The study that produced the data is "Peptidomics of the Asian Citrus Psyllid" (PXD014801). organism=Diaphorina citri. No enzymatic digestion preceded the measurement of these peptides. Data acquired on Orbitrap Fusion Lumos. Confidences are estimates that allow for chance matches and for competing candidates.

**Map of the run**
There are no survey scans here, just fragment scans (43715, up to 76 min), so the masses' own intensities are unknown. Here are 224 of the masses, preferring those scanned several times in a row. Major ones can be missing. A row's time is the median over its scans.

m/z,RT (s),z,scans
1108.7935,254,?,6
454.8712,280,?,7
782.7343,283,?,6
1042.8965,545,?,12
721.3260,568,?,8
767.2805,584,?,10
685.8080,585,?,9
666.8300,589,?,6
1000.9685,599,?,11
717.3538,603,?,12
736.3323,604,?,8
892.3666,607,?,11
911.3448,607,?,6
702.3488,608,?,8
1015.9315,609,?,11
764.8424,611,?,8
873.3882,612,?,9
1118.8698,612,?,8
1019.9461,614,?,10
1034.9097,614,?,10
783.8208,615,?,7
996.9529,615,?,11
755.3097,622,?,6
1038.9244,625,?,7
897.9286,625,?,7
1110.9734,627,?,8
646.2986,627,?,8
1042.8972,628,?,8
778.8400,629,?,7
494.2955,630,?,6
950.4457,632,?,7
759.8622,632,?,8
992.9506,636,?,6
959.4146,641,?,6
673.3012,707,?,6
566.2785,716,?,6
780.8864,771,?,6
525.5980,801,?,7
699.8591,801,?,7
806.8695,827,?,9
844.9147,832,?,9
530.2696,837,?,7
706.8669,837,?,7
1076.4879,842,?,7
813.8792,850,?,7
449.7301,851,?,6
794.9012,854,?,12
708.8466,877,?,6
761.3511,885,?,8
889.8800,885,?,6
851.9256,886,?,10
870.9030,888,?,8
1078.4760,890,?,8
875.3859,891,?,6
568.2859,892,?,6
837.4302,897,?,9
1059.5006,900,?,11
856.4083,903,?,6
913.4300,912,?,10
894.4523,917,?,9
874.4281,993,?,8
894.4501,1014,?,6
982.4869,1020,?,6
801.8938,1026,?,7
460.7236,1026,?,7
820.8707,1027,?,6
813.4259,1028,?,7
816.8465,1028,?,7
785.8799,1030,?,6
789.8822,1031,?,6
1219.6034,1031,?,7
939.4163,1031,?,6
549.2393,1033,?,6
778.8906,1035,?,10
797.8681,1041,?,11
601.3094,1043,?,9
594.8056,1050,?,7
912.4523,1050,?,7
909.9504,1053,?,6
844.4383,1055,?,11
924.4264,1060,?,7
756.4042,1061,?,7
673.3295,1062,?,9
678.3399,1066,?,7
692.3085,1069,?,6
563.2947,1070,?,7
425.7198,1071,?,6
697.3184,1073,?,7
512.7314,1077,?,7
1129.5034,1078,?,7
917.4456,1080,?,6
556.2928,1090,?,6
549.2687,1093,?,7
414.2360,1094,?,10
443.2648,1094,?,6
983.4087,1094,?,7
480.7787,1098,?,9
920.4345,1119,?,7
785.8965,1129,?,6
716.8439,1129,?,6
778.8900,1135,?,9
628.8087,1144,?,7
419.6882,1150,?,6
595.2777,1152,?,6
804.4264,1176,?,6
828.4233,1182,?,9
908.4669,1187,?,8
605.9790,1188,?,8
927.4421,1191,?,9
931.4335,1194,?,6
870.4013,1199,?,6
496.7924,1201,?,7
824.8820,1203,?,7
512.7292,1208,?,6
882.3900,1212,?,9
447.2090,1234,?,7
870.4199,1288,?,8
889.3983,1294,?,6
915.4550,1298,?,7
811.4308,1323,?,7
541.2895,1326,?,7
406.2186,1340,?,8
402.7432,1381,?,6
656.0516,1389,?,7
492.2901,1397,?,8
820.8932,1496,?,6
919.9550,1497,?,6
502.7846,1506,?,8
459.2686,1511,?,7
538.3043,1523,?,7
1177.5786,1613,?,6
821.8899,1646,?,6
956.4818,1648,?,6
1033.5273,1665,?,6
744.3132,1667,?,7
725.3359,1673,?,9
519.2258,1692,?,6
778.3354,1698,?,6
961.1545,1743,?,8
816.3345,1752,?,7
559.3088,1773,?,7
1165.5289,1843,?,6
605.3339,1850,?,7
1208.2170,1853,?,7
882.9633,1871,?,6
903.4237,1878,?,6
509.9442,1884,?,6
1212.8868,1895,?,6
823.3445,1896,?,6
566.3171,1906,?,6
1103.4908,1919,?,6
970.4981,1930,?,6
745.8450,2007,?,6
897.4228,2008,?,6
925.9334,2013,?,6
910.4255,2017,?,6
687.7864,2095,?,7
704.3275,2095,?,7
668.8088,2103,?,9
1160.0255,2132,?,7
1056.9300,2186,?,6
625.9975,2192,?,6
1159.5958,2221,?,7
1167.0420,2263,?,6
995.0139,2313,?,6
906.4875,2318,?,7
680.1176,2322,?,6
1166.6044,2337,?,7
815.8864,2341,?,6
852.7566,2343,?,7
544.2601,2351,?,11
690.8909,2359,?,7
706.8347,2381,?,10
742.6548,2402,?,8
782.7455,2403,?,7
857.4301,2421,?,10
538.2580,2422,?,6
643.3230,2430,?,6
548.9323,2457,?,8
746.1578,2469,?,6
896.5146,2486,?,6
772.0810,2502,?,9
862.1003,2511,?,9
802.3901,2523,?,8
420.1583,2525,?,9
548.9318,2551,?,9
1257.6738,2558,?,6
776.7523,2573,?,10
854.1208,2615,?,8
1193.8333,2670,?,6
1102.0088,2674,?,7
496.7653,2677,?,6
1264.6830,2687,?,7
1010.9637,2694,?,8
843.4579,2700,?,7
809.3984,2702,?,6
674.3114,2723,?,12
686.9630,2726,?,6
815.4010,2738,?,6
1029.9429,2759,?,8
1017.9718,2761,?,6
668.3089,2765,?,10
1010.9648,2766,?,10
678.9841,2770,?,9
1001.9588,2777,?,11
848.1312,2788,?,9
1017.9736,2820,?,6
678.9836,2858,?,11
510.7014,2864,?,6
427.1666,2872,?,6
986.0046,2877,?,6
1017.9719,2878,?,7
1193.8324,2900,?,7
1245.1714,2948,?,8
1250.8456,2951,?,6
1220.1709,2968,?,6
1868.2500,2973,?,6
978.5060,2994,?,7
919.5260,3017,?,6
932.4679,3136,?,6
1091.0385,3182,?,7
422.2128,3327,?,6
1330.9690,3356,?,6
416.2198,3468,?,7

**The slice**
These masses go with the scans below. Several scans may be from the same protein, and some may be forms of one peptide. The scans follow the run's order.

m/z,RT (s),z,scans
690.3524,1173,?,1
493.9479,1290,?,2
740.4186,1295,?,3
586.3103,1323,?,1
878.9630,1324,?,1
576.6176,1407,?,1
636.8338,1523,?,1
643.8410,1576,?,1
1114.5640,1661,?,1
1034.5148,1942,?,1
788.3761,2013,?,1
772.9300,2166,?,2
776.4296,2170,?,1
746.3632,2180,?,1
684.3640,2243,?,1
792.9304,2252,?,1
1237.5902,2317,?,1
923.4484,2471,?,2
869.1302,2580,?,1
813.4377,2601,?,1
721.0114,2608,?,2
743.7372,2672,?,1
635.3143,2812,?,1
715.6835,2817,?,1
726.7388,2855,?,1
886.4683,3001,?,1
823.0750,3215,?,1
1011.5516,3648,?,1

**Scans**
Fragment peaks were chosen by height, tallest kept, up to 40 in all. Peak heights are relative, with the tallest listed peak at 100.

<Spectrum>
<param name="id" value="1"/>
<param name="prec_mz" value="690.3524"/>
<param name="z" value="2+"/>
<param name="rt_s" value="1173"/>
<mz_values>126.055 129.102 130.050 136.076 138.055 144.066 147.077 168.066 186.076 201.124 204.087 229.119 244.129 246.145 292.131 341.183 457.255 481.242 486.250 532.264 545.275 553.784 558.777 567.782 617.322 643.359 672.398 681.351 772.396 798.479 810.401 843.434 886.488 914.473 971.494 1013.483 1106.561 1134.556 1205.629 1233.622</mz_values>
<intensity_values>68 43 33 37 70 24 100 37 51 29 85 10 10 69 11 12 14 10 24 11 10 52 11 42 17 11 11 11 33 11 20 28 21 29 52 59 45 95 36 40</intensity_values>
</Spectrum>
Suggested sequence: GRKDSVEAAGYVQ, 99%
From: TPPP family protein CG45057 (LOC103517436, A0A1S3DFH9)
Assignments: y1 147.077, y2 246.145, b4 457.255, b6 643.359, b7 772.396, b8 843.434, b9 914.473, b10 971.494, b10 2+ 486.250, b11 1134.556, b11 2+ 567.782, b12 1233.622, b12 2+ 617.322, y1-NH3 130.050, y2-NH3 229.119, b11-H2O 2+ 558.777, a11 1106.561, a12 1205.629, prec-H2O 2+ 681.351, KD internal 244.129, AGY internal 292.131, Imm-Y 136.076

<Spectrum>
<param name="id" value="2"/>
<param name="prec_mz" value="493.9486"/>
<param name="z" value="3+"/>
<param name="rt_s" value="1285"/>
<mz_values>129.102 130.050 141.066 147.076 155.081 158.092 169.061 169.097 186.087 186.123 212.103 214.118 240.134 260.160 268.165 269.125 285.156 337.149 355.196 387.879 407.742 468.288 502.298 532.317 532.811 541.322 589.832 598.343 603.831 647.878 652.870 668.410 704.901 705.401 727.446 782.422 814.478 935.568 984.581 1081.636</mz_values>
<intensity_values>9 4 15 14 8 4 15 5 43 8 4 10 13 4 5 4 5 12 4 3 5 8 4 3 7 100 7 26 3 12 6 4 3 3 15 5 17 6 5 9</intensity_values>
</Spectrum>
Suggested sequence: ANVNPGISPKKNLQ, 99%
From: Uncharacterized protein LOC103515010 (LOC103515010, A0A1S3DCG0)
Assignments: y1 147.076, y2 260.160, y4 502.298, y6 727.446, y7 814.478, y7 2+ 407.742, y9 984.581, y10 1081.636, y10 2+ 541.322, y11 2+ 598.343, y12 2+ 647.878, y13 2+ 704.901, b2 186.087, b3 285.156, y1-NH3 130.050, y10-H2O 2+ 532.317, y10-NH3 2+ 532.811, y11-NH3 2+ 589.832, b2-NH3 169.061, a2 158.092, PG internal 155.081, NV-CO internal 186.123, NP internal 212.103, NV internal 214.118, PGI internal 268.165, NPG internal 269.125, PGIS internal 355.196, y13 2+ M+1 705.401

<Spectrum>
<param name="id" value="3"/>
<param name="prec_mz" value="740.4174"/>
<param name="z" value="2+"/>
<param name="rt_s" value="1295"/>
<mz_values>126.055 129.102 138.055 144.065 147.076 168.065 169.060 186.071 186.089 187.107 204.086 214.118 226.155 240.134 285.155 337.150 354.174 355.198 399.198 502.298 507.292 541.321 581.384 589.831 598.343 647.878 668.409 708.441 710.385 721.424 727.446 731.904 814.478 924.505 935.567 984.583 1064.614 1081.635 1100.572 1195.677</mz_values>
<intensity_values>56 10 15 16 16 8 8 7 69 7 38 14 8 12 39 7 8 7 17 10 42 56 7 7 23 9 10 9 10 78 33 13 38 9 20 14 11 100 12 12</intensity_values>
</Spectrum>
The same neutral mass as scan 2, in a different charge state and at about the same time. The peaks in common include that scan's y4, y6, y7, y9, y10, y10 2+, y11 2+ and y12 2+.
Suggested sequence: ANVNPGISPKKNLQ, 99%
From: Uncharacterized protein LOC103515010 (LOC103515010, A0A1S3DCG0)
Assignments: y1 147.076, y4 502.298, y6 727.446, y7 814.478, y9 984.583, y10 1081.635, y10 2+ 541.321, y11 1195.677, y11 2+ 598.343, y12 2+ 647.878, b2 186.089, b3 285.155, b4 399.198, y10-NH3 1064.614, y11-NH3 2+ 589.831, b2-NH3 169.060, prec-NH3 2+ 731.904, NV internal 214.118, PK internal 226.155, PGIS internal 355.198

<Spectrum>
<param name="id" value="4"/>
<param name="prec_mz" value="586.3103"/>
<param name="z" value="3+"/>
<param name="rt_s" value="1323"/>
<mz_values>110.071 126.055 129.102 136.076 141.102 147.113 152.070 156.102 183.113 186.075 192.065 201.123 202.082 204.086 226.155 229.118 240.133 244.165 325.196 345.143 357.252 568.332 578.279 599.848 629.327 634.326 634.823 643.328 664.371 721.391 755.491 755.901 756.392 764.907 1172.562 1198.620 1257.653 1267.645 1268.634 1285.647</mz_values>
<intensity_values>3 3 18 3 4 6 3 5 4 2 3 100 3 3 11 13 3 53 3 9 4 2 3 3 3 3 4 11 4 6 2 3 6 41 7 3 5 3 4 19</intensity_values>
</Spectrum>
Suggested sequence: DISNENTIDRNKIPK, 99%
From: Uncharacterized protein PF11_0213-like (LOC103509222, A0A3Q0IT24)
Assignments: y1 147.113, y2 244.165, y3 357.252, y6 755.491, y10 2+ 599.848, y11 2+ 664.371, y12 2+ 721.391, y13 2+ 764.907, b2 229.118, y1-H2O 129.102, y2-H2O 226.155, y13-H2O 2+ 755.901, y13-NH3 2+ 756.392, a2 201.123, SN internal 202.082, ENT internal 345.143

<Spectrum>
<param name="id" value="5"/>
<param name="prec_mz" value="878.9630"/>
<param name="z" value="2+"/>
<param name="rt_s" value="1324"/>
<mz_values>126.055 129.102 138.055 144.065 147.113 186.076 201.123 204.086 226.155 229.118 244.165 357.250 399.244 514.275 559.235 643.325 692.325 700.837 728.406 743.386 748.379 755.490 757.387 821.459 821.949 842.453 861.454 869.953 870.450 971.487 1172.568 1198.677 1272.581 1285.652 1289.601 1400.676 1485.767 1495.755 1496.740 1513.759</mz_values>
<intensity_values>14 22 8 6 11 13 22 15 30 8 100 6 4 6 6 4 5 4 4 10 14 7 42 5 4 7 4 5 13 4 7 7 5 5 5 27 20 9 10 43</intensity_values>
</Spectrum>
Same neutral mass as scan 4, in a different charge state and at about the same time. Shared peaks include that scan's b2, y1, y2, y3 and y6.
Suggested sequence: DISNENTIDRNKIPK, 99%
From: Uncharacterized protein PF11_0213-like (LOC103509222, A0A3Q0IT24)
Assignments: y1 147.113, y2 244.165, y3 357.250, y6 755.490, b2 229.118, b5 559.235, b11 1272.581, b12 1400.676, b12 2+ 700.837, b13 1513.759, b13 2+ 757.387, y1-H2O 129.102, y2-H2O 226.155, b12-NH3 2+ 692.325, b13-H2O 1495.755, b13-NH3 1496.740, b13-H2O 2+ 748.379, a2 201.123, a13 1485.767, prec-H2O 2+ 869.953, prec-NH3 2+ 870.450, RNK internal 399.244, DRNK internal 514.275

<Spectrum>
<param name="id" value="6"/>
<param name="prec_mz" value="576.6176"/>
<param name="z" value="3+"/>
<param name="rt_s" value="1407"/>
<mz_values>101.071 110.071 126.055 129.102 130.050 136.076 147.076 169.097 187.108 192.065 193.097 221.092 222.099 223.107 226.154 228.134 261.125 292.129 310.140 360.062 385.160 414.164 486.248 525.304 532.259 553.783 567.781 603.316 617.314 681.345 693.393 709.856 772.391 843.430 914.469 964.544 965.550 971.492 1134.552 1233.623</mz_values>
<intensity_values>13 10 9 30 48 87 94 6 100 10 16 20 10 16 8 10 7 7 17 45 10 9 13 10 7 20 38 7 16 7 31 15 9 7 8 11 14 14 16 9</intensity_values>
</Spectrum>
Compared with scan 1, the neutral mass is about 348.14 Da heavier. The peaks in common include that scan's b9, b10, b10 2+, b11, b11 2+, b12, b12 2+ and y1.
Suggested sequence: GRKDSVEAAGYVQGYQ, 99%
From: TPPP family protein CG45057 (LOC103517436, A0A1S3DFH9)
Assignments: y1 147.076, y2 310.140, b7 772.391, b8 843.430, b9 914.469, b10 971.492, b10 2+ 486.248, b11 1134.552, b11 2+ 567.781, b12 1233.623, b12 2+ 617.314, b13 2+ 681.345, b14 2+ 709.856, y1-NH3 130.050, y2-H2O 292.129, SV-H2O internal 169.097, SV internal 187.108, GY-CO internal 193.097, GY internal 221.092, VQ internal 228.134, Imm-Q 101.071, Imm-Y 136.076

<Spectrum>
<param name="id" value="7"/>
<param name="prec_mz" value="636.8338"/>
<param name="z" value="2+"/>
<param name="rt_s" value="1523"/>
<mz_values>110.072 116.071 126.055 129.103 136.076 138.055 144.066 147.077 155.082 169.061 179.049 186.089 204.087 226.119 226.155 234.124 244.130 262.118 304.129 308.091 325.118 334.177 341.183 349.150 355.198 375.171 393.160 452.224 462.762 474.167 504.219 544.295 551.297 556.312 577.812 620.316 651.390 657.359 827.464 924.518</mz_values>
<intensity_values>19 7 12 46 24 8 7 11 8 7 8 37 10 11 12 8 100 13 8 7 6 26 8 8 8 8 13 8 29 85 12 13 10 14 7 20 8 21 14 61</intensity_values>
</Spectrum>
Suggested sequence: ANYPGITGPKGPT, 90%
From: Collagen alpha-2(I) chain-like (LOC103511291, A0A3Q0IX84)
Assignments: y6 556.312, y7 657.359, y9 827.464, y10 924.518, y10 2+ 462.762, y11 2+ 544.295, b2 186.089, b3 349.150, b2-NH3 169.061, NYP internal 375.171, Imm-Y 136.076

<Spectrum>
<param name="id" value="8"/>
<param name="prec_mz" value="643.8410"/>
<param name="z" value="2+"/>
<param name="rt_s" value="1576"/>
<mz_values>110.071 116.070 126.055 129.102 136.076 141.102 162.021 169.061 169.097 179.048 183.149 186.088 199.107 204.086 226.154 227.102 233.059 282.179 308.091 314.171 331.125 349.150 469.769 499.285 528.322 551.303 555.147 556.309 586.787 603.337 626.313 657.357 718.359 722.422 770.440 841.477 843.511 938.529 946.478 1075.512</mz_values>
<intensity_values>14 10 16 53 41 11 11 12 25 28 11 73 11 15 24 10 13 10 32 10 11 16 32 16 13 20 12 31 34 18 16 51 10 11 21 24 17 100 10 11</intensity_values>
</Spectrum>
Suggested sequence: ANYPAITGPKGPT, 99%
From: Collagen alpha-2(I) chain-like (LOC103511291, A0A3Q0IX84)
Assignments: y5 499.285, y6 556.309, y7 657.357, y8 770.440, y9 841.477, y10 938.529, y10 2+ 469.769, y11 2+ 551.303, b2 186.088, b3 349.150, y2-H2O 199.107, b2-NH3 169.061, PA-CO internal 141.102, PA internal 169.097, PK internal 226.154, PAI internal 282.179, Imm-Y 136.076

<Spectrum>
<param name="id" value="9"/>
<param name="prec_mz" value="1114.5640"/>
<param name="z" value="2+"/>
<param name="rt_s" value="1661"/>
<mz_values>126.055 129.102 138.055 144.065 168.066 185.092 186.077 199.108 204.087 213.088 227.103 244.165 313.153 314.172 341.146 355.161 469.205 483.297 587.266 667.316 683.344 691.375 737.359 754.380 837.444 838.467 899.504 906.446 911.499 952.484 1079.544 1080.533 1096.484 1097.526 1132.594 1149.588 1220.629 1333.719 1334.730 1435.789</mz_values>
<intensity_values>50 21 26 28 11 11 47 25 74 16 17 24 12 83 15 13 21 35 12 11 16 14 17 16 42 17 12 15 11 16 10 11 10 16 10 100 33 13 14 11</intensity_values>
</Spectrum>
Suggested sequence: DPIPENQTLAPSQPEQPAAPK, 90%
From: Probable elongation factor 1-delta (LOC103512639, A0A3Q0IZY7)
Assignments: y2 244.165, y5 483.297, y8 837.444, y11 1149.588, y12 1220.629, y13 1333.719, b2 213.088, b10 1079.544, y1-H2O 129.102, a2 185.092, PSQ internal 313.153, PEN internal 341.146, QPE internal 355.161, PENQ internal 469.205, y13 M+1 1334.730

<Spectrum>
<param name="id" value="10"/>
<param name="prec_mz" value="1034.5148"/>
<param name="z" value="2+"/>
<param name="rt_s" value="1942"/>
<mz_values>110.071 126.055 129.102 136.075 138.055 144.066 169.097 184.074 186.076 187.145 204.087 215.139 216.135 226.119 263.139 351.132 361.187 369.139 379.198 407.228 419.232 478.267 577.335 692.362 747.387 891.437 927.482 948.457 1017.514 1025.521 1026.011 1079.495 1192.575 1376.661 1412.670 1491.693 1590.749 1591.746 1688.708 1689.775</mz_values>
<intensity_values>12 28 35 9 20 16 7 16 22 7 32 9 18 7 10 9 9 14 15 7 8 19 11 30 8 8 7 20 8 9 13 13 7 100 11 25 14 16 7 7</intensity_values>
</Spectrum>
Suggested sequence: SKYVVDPSLMGGSPYSRPQ, 99%
From: Protein transport protein Sec31A (LOC103516994, A0A3Q0JEC0)
Assignments: y6 747.387, y8 891.437, y9 948.457, y10 1079.495, y11 1192.575, y13 1376.661, y14 1491.693, y15 1590.749, b2 216.135, b3 379.198, b4 478.267, b5 577.335, b6 692.362, y2-H2O 226.119, b3-H2O 361.187, prec-NH3 2+ 1026.011, YV internal 263.139, Imm-Y 136.075, y15 M+1 1591.746

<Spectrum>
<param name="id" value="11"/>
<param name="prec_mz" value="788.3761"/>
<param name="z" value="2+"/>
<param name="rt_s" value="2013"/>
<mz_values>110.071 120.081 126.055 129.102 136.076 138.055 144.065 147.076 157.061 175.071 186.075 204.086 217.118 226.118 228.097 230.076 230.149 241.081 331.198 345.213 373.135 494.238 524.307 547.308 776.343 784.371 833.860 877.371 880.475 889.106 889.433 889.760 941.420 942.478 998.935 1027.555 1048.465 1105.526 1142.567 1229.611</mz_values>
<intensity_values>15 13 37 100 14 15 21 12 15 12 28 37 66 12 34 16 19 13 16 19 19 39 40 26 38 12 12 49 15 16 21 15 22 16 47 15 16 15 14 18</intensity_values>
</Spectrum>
Suggested sequence: SSATSDFSFVTTKPT, 90%
From: Uncharacterized protein LOC103506515 (LOC103506515, A0A3Q0IRV1)
Assignments: y2 217.118, y3 345.213, y5 547.308, y8 880.475, y9 1027.555, y10 1142.567, y11 1229.611, b2 175.071, b2-H2O 157.061, b3-H2O 228.097, a2 147.076, TTK internal 331.198, Imm-F 120.081

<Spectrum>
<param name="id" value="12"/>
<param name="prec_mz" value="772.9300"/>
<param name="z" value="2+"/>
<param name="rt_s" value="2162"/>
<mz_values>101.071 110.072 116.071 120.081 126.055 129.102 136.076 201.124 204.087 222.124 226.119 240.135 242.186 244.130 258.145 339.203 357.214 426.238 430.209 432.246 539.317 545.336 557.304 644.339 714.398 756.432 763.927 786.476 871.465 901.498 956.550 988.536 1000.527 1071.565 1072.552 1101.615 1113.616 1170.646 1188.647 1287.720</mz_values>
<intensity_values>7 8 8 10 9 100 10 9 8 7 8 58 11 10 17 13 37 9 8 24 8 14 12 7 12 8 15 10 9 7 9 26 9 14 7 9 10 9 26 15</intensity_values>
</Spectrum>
Suggested sequence: EKVSISDLQLKADV, 99%
From: Anamorsin homolog (LOC103509926, A0A3Q0IYZ8)
Assignments: y4 432.246, y5 545.336, y7 786.476, y8 901.498, y9 988.536, y10 1101.615, y11 1188.647, y12 1287.720, b2 258.145, b3 357.214, b9 1000.527, b10 1113.616, b10 2+ 557.304, b13 2+ 714.398, y11-H2O 1170.646, b2-H2O 240.135, b3-H2O 339.203, b4-H2O 426.238, b5-H2O 539.317, prec-H2O 2+ 763.927, SI internal 201.124, LK internal 242.186, Imm-Q 101.071

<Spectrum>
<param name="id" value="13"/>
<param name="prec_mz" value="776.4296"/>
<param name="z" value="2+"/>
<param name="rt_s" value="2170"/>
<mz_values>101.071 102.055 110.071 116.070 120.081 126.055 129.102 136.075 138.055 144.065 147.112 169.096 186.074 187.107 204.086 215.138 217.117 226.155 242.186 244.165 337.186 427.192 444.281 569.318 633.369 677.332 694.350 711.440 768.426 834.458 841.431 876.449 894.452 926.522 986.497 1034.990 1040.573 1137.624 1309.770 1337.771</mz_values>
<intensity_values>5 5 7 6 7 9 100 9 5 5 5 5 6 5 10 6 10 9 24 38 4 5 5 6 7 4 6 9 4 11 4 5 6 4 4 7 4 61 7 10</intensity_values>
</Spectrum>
Suggested sequence: [Acetyl]-MLKPNNTPAVSLPK, 99%
From: Uncharacterized protein LOC103516656 (LOC103516656, A0A1S3DDN7)
Assignments: y1 147.112, y2 244.165, y4 444.281, y7 711.440, y9 926.522, y10 1040.573, y11 1137.624, y11 2+ 569.318, y12 2+ 633.369, b7 841.431, y1-H2O 129.102, y2-H2O 226.155, PNNT internal 427.192

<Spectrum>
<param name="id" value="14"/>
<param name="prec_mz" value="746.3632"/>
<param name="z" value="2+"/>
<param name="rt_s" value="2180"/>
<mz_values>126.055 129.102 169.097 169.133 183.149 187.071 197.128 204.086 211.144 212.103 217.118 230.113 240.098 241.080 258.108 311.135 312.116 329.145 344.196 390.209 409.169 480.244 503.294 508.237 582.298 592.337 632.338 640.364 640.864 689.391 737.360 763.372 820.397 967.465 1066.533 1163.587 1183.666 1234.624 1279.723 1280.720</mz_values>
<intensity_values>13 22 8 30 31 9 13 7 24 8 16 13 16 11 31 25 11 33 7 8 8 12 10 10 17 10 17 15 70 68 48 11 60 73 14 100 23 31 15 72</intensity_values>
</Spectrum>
Suggested sequence: QEAPVFGMELSRQ, 99%
From: TOM1-like protein 2 isoform X1 (LOC103512928, A0A3Q0J5R5)
Assignments: y3 390.209, y4 503.294, y5 632.338, y6 763.372, y7 820.397, y8 967.465, y9 1066.533, y10 1163.587, y10 2+ 582.298, y11 1234.624, b2 258.108, b3 329.145, b2-H2O 240.098, b2-NH3 241.080, b3-H2O 311.135, b3-NH3 312.116, b4-NH3 409.169, b5-NH3 508.237, a2 230.113, prec-H2O 2+ 737.360, AP internal 169.097, PV-CO internal 169.133, PV internal 197.128, PVF internal 344.196

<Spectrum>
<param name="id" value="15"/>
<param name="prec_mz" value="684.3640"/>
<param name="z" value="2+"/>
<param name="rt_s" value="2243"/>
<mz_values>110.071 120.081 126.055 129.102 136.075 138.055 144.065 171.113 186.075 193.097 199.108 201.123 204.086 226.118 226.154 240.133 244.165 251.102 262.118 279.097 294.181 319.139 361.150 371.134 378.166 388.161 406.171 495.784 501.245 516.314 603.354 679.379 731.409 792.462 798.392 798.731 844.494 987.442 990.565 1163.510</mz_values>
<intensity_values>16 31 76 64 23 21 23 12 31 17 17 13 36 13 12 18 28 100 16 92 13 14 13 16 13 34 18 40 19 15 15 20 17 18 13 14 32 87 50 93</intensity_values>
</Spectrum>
Suggested sequence: DYVPTLYKQLGA, 90%
From: Uncharacterized protein LOC103511519 (LOC103511519, A0A1S3D4U3)
Assignments: y5 516.314, y6 679.379, y7 792.462, y9 990.565, y9 2+ 495.784, b2 279.097, b3 378.166, a2 251.102, PTLYK internal 603.354, PTLYKQ internal 731.409, Imm-Y 136.075

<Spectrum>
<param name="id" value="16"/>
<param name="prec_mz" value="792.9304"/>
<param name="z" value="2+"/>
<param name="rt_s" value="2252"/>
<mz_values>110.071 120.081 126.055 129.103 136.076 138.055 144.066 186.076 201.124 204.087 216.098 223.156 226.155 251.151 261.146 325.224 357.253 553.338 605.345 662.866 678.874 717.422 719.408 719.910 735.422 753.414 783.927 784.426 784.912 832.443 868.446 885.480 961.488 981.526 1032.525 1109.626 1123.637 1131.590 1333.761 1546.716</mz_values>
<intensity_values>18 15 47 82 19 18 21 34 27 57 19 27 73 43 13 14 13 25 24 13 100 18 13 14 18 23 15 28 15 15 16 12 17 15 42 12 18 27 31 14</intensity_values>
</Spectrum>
Suggested sequence: DLPKVAEDLKSQLE, 99%
From: Thymosin beta-like (LOC103524327, A0A1S3DTB0)
Assignments: y2 261.146, y6 717.422, y7 832.443, y8 961.488, y9 1032.525, y10 1131.590, y12 2+ 678.874, y13 2+ 735.422, b5 553.338, b7 753.414, b8 868.446, b9 981.526, b10 1109.626, b12 2+ 662.866, b13 2+ 719.408, a2 201.124, prec-H2O 2+ 783.927, prec-NH3 2+ 784.426, SQ internal 216.098, PK internal 226.155, PKV internal 325.224, b13 2+ M+1 719.910

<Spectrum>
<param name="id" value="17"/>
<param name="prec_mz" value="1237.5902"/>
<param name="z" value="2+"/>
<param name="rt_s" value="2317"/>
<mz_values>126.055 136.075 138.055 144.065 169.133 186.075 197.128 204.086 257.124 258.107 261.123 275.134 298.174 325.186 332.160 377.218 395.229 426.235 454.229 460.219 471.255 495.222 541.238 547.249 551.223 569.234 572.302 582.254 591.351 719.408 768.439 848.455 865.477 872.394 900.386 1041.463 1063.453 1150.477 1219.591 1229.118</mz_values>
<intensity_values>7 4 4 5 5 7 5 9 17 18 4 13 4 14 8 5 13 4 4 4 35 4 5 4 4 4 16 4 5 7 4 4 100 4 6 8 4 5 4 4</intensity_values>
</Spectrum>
Suggested sequence: GGFSGYPYAYSPYAQPPVTPVQQ, 90%
From: Spidroin-1-like (LOC103523995, A0A1S3DSL9)
Assignments: y2 275.134, y4 471.255, y5 572.302, y8 865.477, b6 569.234, b9 900.386, b10 1063.453, b11 1150.477, y2-H2O 257.124, y2-NH3 258.107, y4-NH3 454.229, y8-NH3 848.455, b6-H2O 551.223, a6 541.238, a9 872.394, PV-CO internal 169.133, PV internal 197.128, YP internal 261.123, PVT internal 298.174, PVQ internal 325.186, PYA internal 332.160, PPVT internal 395.229, TPVQ internal 426.235, PYAQ internal 460.219, YPYA internal 495.222, PYAYS internal 582.254, PPVTPV internal 591.351, Imm-Y 136.075

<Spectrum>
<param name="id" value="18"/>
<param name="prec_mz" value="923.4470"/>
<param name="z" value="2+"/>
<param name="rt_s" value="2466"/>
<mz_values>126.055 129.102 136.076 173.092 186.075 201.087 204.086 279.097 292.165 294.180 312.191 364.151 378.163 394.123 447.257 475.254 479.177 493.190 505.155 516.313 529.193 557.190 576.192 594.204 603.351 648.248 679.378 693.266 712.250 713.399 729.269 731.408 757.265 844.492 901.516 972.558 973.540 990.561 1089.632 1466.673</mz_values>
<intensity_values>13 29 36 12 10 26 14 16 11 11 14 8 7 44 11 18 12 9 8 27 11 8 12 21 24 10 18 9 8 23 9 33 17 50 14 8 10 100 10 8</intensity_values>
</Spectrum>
Relative to scan 15, the neutral mass is about 478.17 Da heavier. The peaks in common include that scan's y5, y6 and y9. Shifted by that mass: scan 15's b2 to 757.265 (b6 here).
Suggested sequence: AEYDDYVPTLYKQLGA, 99%
From: Uncharacterized protein LOC103511519 (LOC103511519, A0A1S3D4U3)
Assignments: y5 516.313, y6 679.378, y8 2+ 447.257, y9 990.561, y10 1089.632, b2 201.087, b3 364.151, b4 479.177, b5 594.204, b6 757.265, y9-H2O 972.558, y9-NH3 973.540, b5-H2O 576.192, a2 173.092, a6 729.269, YD internal 279.097, YK internal 292.165, PTL-H2O internal 294.180, PTL internal 312.191, DYV internal 378.163, YDD internal 394.123, PTLY internal 475.254, DDYV internal 493.190, YDDY internal 557.190, PTLYK internal 603.351, PTLYKQ internal 731.408, Imm-Y 136.076

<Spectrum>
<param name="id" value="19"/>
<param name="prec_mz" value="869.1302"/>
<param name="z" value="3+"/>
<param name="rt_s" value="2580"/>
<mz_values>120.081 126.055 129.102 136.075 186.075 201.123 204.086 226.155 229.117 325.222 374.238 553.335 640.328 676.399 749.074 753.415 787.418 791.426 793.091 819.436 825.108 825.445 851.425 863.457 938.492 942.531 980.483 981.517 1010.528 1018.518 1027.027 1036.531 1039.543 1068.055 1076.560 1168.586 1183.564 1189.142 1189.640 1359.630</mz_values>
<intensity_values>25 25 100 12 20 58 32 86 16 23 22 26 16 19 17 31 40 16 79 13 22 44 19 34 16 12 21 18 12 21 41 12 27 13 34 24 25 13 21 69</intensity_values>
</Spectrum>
Relative to scan 16, the neutral mass is about 1020.52 Da heavier. Shared peaks include that scan's b5, b7 and b9. Moved by the same mass, divided by the ion's charge: that scan's y12 2+ to 1189.142 (y21 2+ here).
Suggested sequence: DLPKVAEDLKSQLETFDSSKKLN, 99%
From: Thymosin beta-like (LOC103524327, A0A1S3DTB0)
Assignments: y3 374.238, y6 676.399, y7 791.426, y8 938.492, y9 1039.543, y10 1168.586, y18 2+ 1027.027, y19 2+ 1076.560, y21 2+ 1189.142, y21 3+ 793.091, b2 229.117, b5 553.335, b7 753.415, b9 981.517, y18-NH3 2+ 1018.518, y19-NH3 2+ 1068.055, b15-H2O 2+ 825.445, a2 201.123, prec-NH3 3+ 863.457, PK internal 226.155, PKV internal 325.222, PKVAED internal 640.328, Imm-F 120.081, y21 2+ M+1 1189.640

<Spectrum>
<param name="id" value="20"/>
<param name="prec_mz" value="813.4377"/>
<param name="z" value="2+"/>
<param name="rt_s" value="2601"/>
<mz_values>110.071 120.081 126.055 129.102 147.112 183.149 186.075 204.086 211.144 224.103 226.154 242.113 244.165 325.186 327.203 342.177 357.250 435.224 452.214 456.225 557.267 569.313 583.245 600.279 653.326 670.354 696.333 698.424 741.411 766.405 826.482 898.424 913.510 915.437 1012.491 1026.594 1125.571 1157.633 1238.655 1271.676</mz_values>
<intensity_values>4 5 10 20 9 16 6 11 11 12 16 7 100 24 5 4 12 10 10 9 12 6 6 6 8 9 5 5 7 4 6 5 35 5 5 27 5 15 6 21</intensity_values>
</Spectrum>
Suggested sequence: GSPLNMLSQNNLIPK, 99%
From: Uncharacterized protein LOC103515010 (LOC103515010, A0A1S3DCG0)
Assignments: y1 147.112, y2 244.165, y3 357.250, y6 698.424, y7 826.482, y8 913.510, y9 1026.594, y10 1157.633, y11 1271.676, y13 2+ 741.411, b3 242.113, b6 600.279, y1-H2O 129.102, y2-H2O 226.154, b3-H2O 224.103, b5-NH3 452.214, b7-NH3 696.333, PL-CO internal 183.149, PL internal 211.144, PLN internal 325.186, NNL internal 342.177, PLNM internal 456.225, PLNML internal 569.313

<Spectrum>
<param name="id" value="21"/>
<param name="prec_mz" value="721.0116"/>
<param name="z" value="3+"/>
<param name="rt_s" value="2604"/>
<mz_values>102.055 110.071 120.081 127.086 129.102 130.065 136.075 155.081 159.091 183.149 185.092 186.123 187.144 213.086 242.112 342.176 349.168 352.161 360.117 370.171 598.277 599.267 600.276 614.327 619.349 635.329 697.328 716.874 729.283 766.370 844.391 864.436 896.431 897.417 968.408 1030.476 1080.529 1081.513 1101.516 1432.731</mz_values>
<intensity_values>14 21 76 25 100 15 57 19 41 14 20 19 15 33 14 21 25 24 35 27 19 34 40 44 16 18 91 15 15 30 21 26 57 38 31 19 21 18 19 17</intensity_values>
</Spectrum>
Suggested sequence: GPSGAPM[Oxidation]DPAALNSIMGHKFF, 90%
From: Spidroin-1-like (LOC103523995, A0A1S3DSL9)
Assignments: y5 635.329, y6 766.370, y9 1080.529, y13 1432.731, y13 2+ 716.874, y16 2+ 896.431, b2 155.081, b3 242.112, b5 370.171, b8 729.283, b11 968.408, y16-CH4SO 2+ 864.436, b5-H2O 352.161, a2 127.086, a5 342.176, Imm-H 110.071, Imm-F 120.081

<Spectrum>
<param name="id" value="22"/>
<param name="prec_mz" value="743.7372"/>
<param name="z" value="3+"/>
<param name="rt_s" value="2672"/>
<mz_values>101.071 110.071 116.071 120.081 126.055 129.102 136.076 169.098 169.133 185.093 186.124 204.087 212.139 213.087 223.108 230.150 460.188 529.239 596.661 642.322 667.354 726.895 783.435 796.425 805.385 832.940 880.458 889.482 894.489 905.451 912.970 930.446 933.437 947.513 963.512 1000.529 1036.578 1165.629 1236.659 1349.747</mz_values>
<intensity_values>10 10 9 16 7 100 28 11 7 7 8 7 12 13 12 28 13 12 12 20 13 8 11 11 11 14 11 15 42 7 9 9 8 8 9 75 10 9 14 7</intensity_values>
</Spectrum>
Suggested sequence: TKPDPVNQLAETLDRSKIFG, 90%
From: Eukaryotic translation initiation factor 4H-like isoform X1 (LOC103508862, A0A1S4EB57)
Assignments: y2 223.108, y9 1036.578, y10 1165.629, y11 1236.659, y12 1349.747, y14 2+ 796.425, y16 2+ 894.489, y18 2+ 1000.529, y18 3+ 667.354, b2 230.150, b8 880.458, b17 2+ 947.513, b2-H2O 212.139, Imm-Q 101.071, Imm-F 120.081

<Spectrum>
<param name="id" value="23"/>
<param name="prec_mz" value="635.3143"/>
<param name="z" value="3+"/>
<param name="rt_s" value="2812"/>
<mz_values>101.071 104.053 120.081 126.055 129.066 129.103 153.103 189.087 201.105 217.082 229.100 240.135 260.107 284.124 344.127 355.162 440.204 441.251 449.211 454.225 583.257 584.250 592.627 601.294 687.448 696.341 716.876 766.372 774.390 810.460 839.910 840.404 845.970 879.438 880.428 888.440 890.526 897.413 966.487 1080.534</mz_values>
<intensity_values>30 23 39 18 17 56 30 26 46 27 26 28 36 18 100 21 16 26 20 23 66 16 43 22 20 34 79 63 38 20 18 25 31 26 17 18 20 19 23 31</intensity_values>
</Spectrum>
Against scan 21, the neutral mass is about 257.09 Da lighter. Shared peaks include that scan's y6, y9 and y13 2+.
Suggested sequence: GAPMDPAALNSIMGHKFF, 99%
From: Spidroin-1-like (LOC103523995, A0A1S3DSL9)
Assignments: y3 441.251, y6 766.372, y8 966.487, y9 1080.534, y13 2+ 716.876, y14 2+ 774.390, y15 2+ 839.910, y16 2+ 888.440, y16 3+ 592.627, b2 129.066, a2 101.071, PAA internal 240.135, DPA internal 284.124, PMD internal 344.127, DPAA internal 355.162, MGHK internal 454.225, PMDPAA internal 583.257, Imm-M 104.053, Imm-F 120.081, y15 2+ M+1 840.404

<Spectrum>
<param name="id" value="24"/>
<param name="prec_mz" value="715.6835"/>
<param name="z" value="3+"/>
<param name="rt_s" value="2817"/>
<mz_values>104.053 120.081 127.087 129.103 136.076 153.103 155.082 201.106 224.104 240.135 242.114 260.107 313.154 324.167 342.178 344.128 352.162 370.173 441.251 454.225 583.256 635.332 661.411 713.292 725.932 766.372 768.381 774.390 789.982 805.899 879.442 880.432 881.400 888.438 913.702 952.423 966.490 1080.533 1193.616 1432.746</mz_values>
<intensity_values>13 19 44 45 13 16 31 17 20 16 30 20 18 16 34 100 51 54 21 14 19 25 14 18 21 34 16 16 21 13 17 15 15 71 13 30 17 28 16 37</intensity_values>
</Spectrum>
Relative to scan 21, this peptide measures about 15.98 Da lighter. Recurring here: scan 21's b2, b3, b5, y5, y6, y9 and y13. Shifted by that mass, divided by the ion's charge: that scan's b8 to 713.292, b11 to 952.423, y16 2+ to 888.438.
Suggested sequence: GPSGAPMDPAALNSIMGHKFF, 99%
From: Spidroin-1-like (LOC103523995, A0A1S3DSL9)
Assignments: y2 313.154, y3 441.251, y5 635.332, y6 766.372, y8 966.490, y9 1080.533, y10 1193.616, y13 1432.746, y14 2+ 774.390, y16 2+ 888.438, b2 155.082, b3 242.114, b5 370.173, b8 713.292, b11 952.423, b3-H2O 224.104, b5-H2O 352.162, a2 127.087, a5 342.178, PAA internal 240.135, PMD internal 344.128, MGHK internal 454.225, PMDPAA internal 583.256, Imm-M 104.053, Imm-F 120.081

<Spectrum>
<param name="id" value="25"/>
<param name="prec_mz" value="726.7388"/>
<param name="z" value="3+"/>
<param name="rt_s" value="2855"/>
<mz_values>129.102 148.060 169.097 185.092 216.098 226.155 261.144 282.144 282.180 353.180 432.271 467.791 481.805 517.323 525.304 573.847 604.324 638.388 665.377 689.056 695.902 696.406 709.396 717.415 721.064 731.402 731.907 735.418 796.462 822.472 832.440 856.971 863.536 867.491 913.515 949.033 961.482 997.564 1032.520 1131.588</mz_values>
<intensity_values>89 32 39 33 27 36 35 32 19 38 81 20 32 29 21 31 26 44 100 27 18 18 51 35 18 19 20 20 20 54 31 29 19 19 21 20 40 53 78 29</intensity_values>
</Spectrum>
Relative to scan 16, the neutral mass is about 593.35 Da heavier. Shared peaks include that scan's y2, y6, y7, y8, y9, y10 and y13 2+.
Suggested sequence: [Acetyl]-AAPALKDLPKVAEDLKSQLE, 99%
From: Thymosin beta-like (LOC103524327, A0A1S3DTB0)
Assignments: y1 148.060, y2 261.144, y5 604.324, y6 717.415, y7 832.440, y8 961.482, y9 1032.520, y10 1131.588, y13 2+ 735.418, y15 2+ 856.971, y16 2+ 913.515, y17 2+ 949.033, y18 2+ 997.564, y19 3+ 689.056, b2 185.092, b3 282.144, b4 353.180, b8 822.472, b11 2+ 573.847, b14 2+ 731.402, b13-NH3 2+ 665.377, prec-NH3 3+ 721.064, AP internal 169.097, SQ internal 216.098, PK internal 226.155, PAL internal 282.180, PALKD internal 525.304, PALKDL internal 638.388, b14 2+ M+1 731.907

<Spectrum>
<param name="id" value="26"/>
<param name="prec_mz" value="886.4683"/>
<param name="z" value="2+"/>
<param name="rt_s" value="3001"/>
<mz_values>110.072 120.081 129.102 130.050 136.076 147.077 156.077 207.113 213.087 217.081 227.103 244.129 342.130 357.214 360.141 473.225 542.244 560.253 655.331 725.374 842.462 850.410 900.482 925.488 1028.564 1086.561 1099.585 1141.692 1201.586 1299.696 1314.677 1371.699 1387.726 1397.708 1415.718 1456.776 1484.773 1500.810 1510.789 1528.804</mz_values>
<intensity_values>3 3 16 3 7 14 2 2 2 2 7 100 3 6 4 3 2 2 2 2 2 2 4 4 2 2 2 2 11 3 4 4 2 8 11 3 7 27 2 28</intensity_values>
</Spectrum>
Suggested sequence: [Acetyl]-TTDISLARWDLTLPQ, 99%
From: Spectrin beta chain (LOC103507435, A0A1S3CZ92)
Assignments: y1 147.077, y2 244.129, y3 357.214, y9 1099.585, b3 360.141, b4 473.225, b5 560.253, b8 900.482, b9 1086.561, b10 1201.586, b11 1314.677, b12 1415.718, b13 1528.804, y1-NH3 130.050, b2-H2O 227.103, b3-H2O 342.130, b5-H2O 542.244, b6-H2O 655.331, b12-H2O 1397.708, b13-H2O 1510.789, a12 1387.726, a13 1500.810, TD internal 217.081

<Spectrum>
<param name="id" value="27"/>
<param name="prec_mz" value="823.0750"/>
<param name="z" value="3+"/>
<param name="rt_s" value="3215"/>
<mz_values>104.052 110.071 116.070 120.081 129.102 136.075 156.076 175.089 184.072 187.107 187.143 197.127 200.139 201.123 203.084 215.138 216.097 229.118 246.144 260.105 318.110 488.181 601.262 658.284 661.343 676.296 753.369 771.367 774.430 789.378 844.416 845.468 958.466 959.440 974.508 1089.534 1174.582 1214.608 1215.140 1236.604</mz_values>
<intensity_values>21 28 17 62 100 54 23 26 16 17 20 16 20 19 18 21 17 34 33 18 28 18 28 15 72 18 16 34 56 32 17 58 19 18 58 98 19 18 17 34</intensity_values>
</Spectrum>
Suggested sequence: MADSTIGIITNNFDEALRMQNI, 99%
From: Zinc finger CCCH domain-containing protein 11A-like (LOC103506837, A0A1S3CWW9)
Assignments: y2 246.144, y5 661.343, y6 774.430, y7 845.468, y8 974.508, y9 1089.534, y10 1236.604, b2 203.084, b3 318.110, b7 676.296, b8 789.378, y2-NH3 229.118, b5-H2O 488.181, b6-H2O 601.262, b7-H2O 658.284, b8-H2O 771.367, a2 175.089, TI-CO internal 187.143, TI-H2O internal 197.127, TI internal 215.138, TN internal 216.097, MQ internal 260.105, Imm-M 104.052, Imm-F 120.081

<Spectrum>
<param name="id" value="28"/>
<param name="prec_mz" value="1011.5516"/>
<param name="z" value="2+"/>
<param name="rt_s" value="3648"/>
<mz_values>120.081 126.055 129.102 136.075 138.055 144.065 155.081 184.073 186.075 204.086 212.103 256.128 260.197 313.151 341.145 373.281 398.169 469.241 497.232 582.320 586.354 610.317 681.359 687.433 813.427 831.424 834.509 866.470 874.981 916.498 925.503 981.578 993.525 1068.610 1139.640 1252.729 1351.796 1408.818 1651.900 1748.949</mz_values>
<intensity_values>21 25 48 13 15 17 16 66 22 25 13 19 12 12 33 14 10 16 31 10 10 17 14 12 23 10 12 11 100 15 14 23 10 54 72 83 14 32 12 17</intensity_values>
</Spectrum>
Suggested sequence: ATTPGGEGVLASFFNSLLLK, 99%
From: Dynein light intermediate chain (LOC103509382, A0A3Q0ITE3)
Assignments: y2 260.197, y3 373.281, y6 687.433, y7 834.509, y8 981.578, y9 1068.610, y10 1139.640, y11 1252.729, y12 1351.796, y13 1408.818, y16 1651.900, y17 1748.949, y17 2+ 874.981, y18 2+ 925.503, y1-H2O 129.102, y17-NH3 2+ 866.470, y18-H2O 2+ 916.498, b2-H2O 155.081, b3-H2O 256.128, PGG internal 212.103, TPGG internal 313.151, PGGE internal 341.145, PGGEG internal 398.169, PGGEGV internal 497.232, Imm-F 120.081

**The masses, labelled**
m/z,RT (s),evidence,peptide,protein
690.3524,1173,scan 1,GRKDSVEAAGYVQ,TPPP family protein CG45057 (A0A1S3DFH9)
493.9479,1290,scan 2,ANVNPGISPKKNLQ,Uncharacterized protein LOC103515010 (A0A1S3DCG0)
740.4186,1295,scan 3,ANVNPGISPKKNLQ,Uncharacterized protein LOC103515010 (A0A1S3DCG0)
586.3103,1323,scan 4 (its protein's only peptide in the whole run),DISNENTIDRNKIPK,Uncharacterized protein PF11_0213-like (A0A3Q0IT24) (rests on one peptide)
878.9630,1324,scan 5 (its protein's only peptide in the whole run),DISNENTIDRNKIPK,Uncharacterized protein PF11_0213-like (A0A3Q0IT24) (rests on one peptide)
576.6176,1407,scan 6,GRKDSVEAAGYVQGYQ,TPPP family protein CG45057 (A0A1S3DFH9)
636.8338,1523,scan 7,ANYPGITGPKGPT,Collagen alpha-2(I) chain-like (A0A3Q0IX84)
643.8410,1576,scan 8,ANYPAITGPKGPT,Collagen alpha-2(I) chain-like (A0A3Q0IX84)
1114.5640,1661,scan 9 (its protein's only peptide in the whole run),DPIPENQTLAPSQPEQPAAPK,Probable elongation factor 1-delta (A0A3Q0IZY7) (rests on one peptide)
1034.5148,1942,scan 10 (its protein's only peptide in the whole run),SKYVVDPSLMGGSPYSRPQ,Protein transport protein Sec31A (A0A3Q0JEC0) (rests on one peptide)
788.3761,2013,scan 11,SSATSDFSFVTTKPT,Uncharacterized protein LOC103506515 (A0A3Q0IRV1)
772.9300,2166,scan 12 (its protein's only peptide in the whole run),EKVSISDLQLKADV,Anamorsin homolog (A0A3Q0IYZ8) (rests on one peptide)
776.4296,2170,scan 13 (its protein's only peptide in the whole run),[Acetyl]-MLKPNNTPAVSLPK,Uncharacterized protein LOC103516656 (A0A1S3DDN7) (rests on one peptide)
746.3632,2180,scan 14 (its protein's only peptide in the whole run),QEAPVFGMELSRQ,TOM1-like protein 2 isoform X1 (A0A3Q0J5R5) (rests on one peptide)
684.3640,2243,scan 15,DYVPTLYKQLGA,Uncharacterized protein LOC103511519 (A0A1S3D4U3)
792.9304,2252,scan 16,DLPKVAEDLKSQLE,Thymosin beta-like (A0A1S3DTB0)
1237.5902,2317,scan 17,GGFSGYPYAYSPYAQPPVTPVQQ,Spidroin-1-like (A0A1S3DSL9)
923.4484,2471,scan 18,AEYDDYVPTLYKQLGA,Uncharacterized protein LOC103511519 (A0A1S3D4U3)
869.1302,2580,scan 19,DLPKVAEDLKSQLETFDSSKKLN,Thymosin beta-like (A0A1S3DTB0)
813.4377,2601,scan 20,GSPLNMLSQNNLIPK,Uncharacterized protein LOC103515010 (A0A1S3DCG0)
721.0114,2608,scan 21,GPSGAPM[Oxidation]DPAALNSIMGHKFF,Spidroin-1-like (A0A1S3DSL9)
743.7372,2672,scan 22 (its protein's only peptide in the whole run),TKPDPVNQLAETLDRSKIFG,Eukaryotic translation initiation factor 4H-like isoform X1 (A0A1S4EB57) (rests on one peptide)
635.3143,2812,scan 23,GAPMDPAALNSIMGHKFF,Spidroin-1-like (A0A1S3DSL9)
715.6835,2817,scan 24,GPSGAPMDPAALNSIMGHKFF,Spidroin-1-like (A0A1S3DSL9)
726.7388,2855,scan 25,[Acetyl]-AAPALKDLPKVAEDLKSQLE,Thymosin beta-like (A0A1S3DTB0)
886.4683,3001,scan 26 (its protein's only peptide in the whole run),[Acetyl]-TTDISLARWDLTLPQ,Spectrin beta chain (A0A1S3CZ92) (rests on one peptide)
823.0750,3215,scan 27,MADSTIGIITNNFDEALRMQNI,Zinc finger CCCH domain-containing protein 11A-like (A0A1S3CWW9)
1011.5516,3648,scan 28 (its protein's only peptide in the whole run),ATTPGGEGVLASFFNSLLLK,Dynein light intermediate chain (A0A3Q0ITE3) (rests on one peptide)

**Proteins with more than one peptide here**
- Scans 1 and 6: 2 peptides of TPPP family protein CG45057 (LOC103517436, A0A1S3DFH9). These scans cover residues 197-212 of its 221 residues.
- Scans 2, 3 and 20: 2 peptides of Uncharacterized protein LOC103515010 (LOC103515010, A0A1S3DCG0). These scans cover residues 28-56 of its 185 residues.
- Scans 7 and 8: 2 peptides of Collagen alpha-2(I) chain-like (LOC103511291, A0A3Q0IX84). These scans cover residues 839-851 and 904-916 of its 1093 residues.
- Scans 15 and 18: 2 peptides of Uncharacterized protein LOC103511519 (LOC103511519, A0A1S3D4U3). These scans cover residues 586-601 of its 601 residues.
- Scans 16, 19 and 25: 3 peptides of Thymosin beta-like (LOC103524327, A0A1S3DTB0). These scans cover residues 2-30 of its 85 residues.
- Scans 17, 21, 23 and 24: 3 peptides of Spidroin-1-like (LOC103523995, A0A1S3DSL9). These scans cover residues 51-71 and 217-239 of its 239 residues.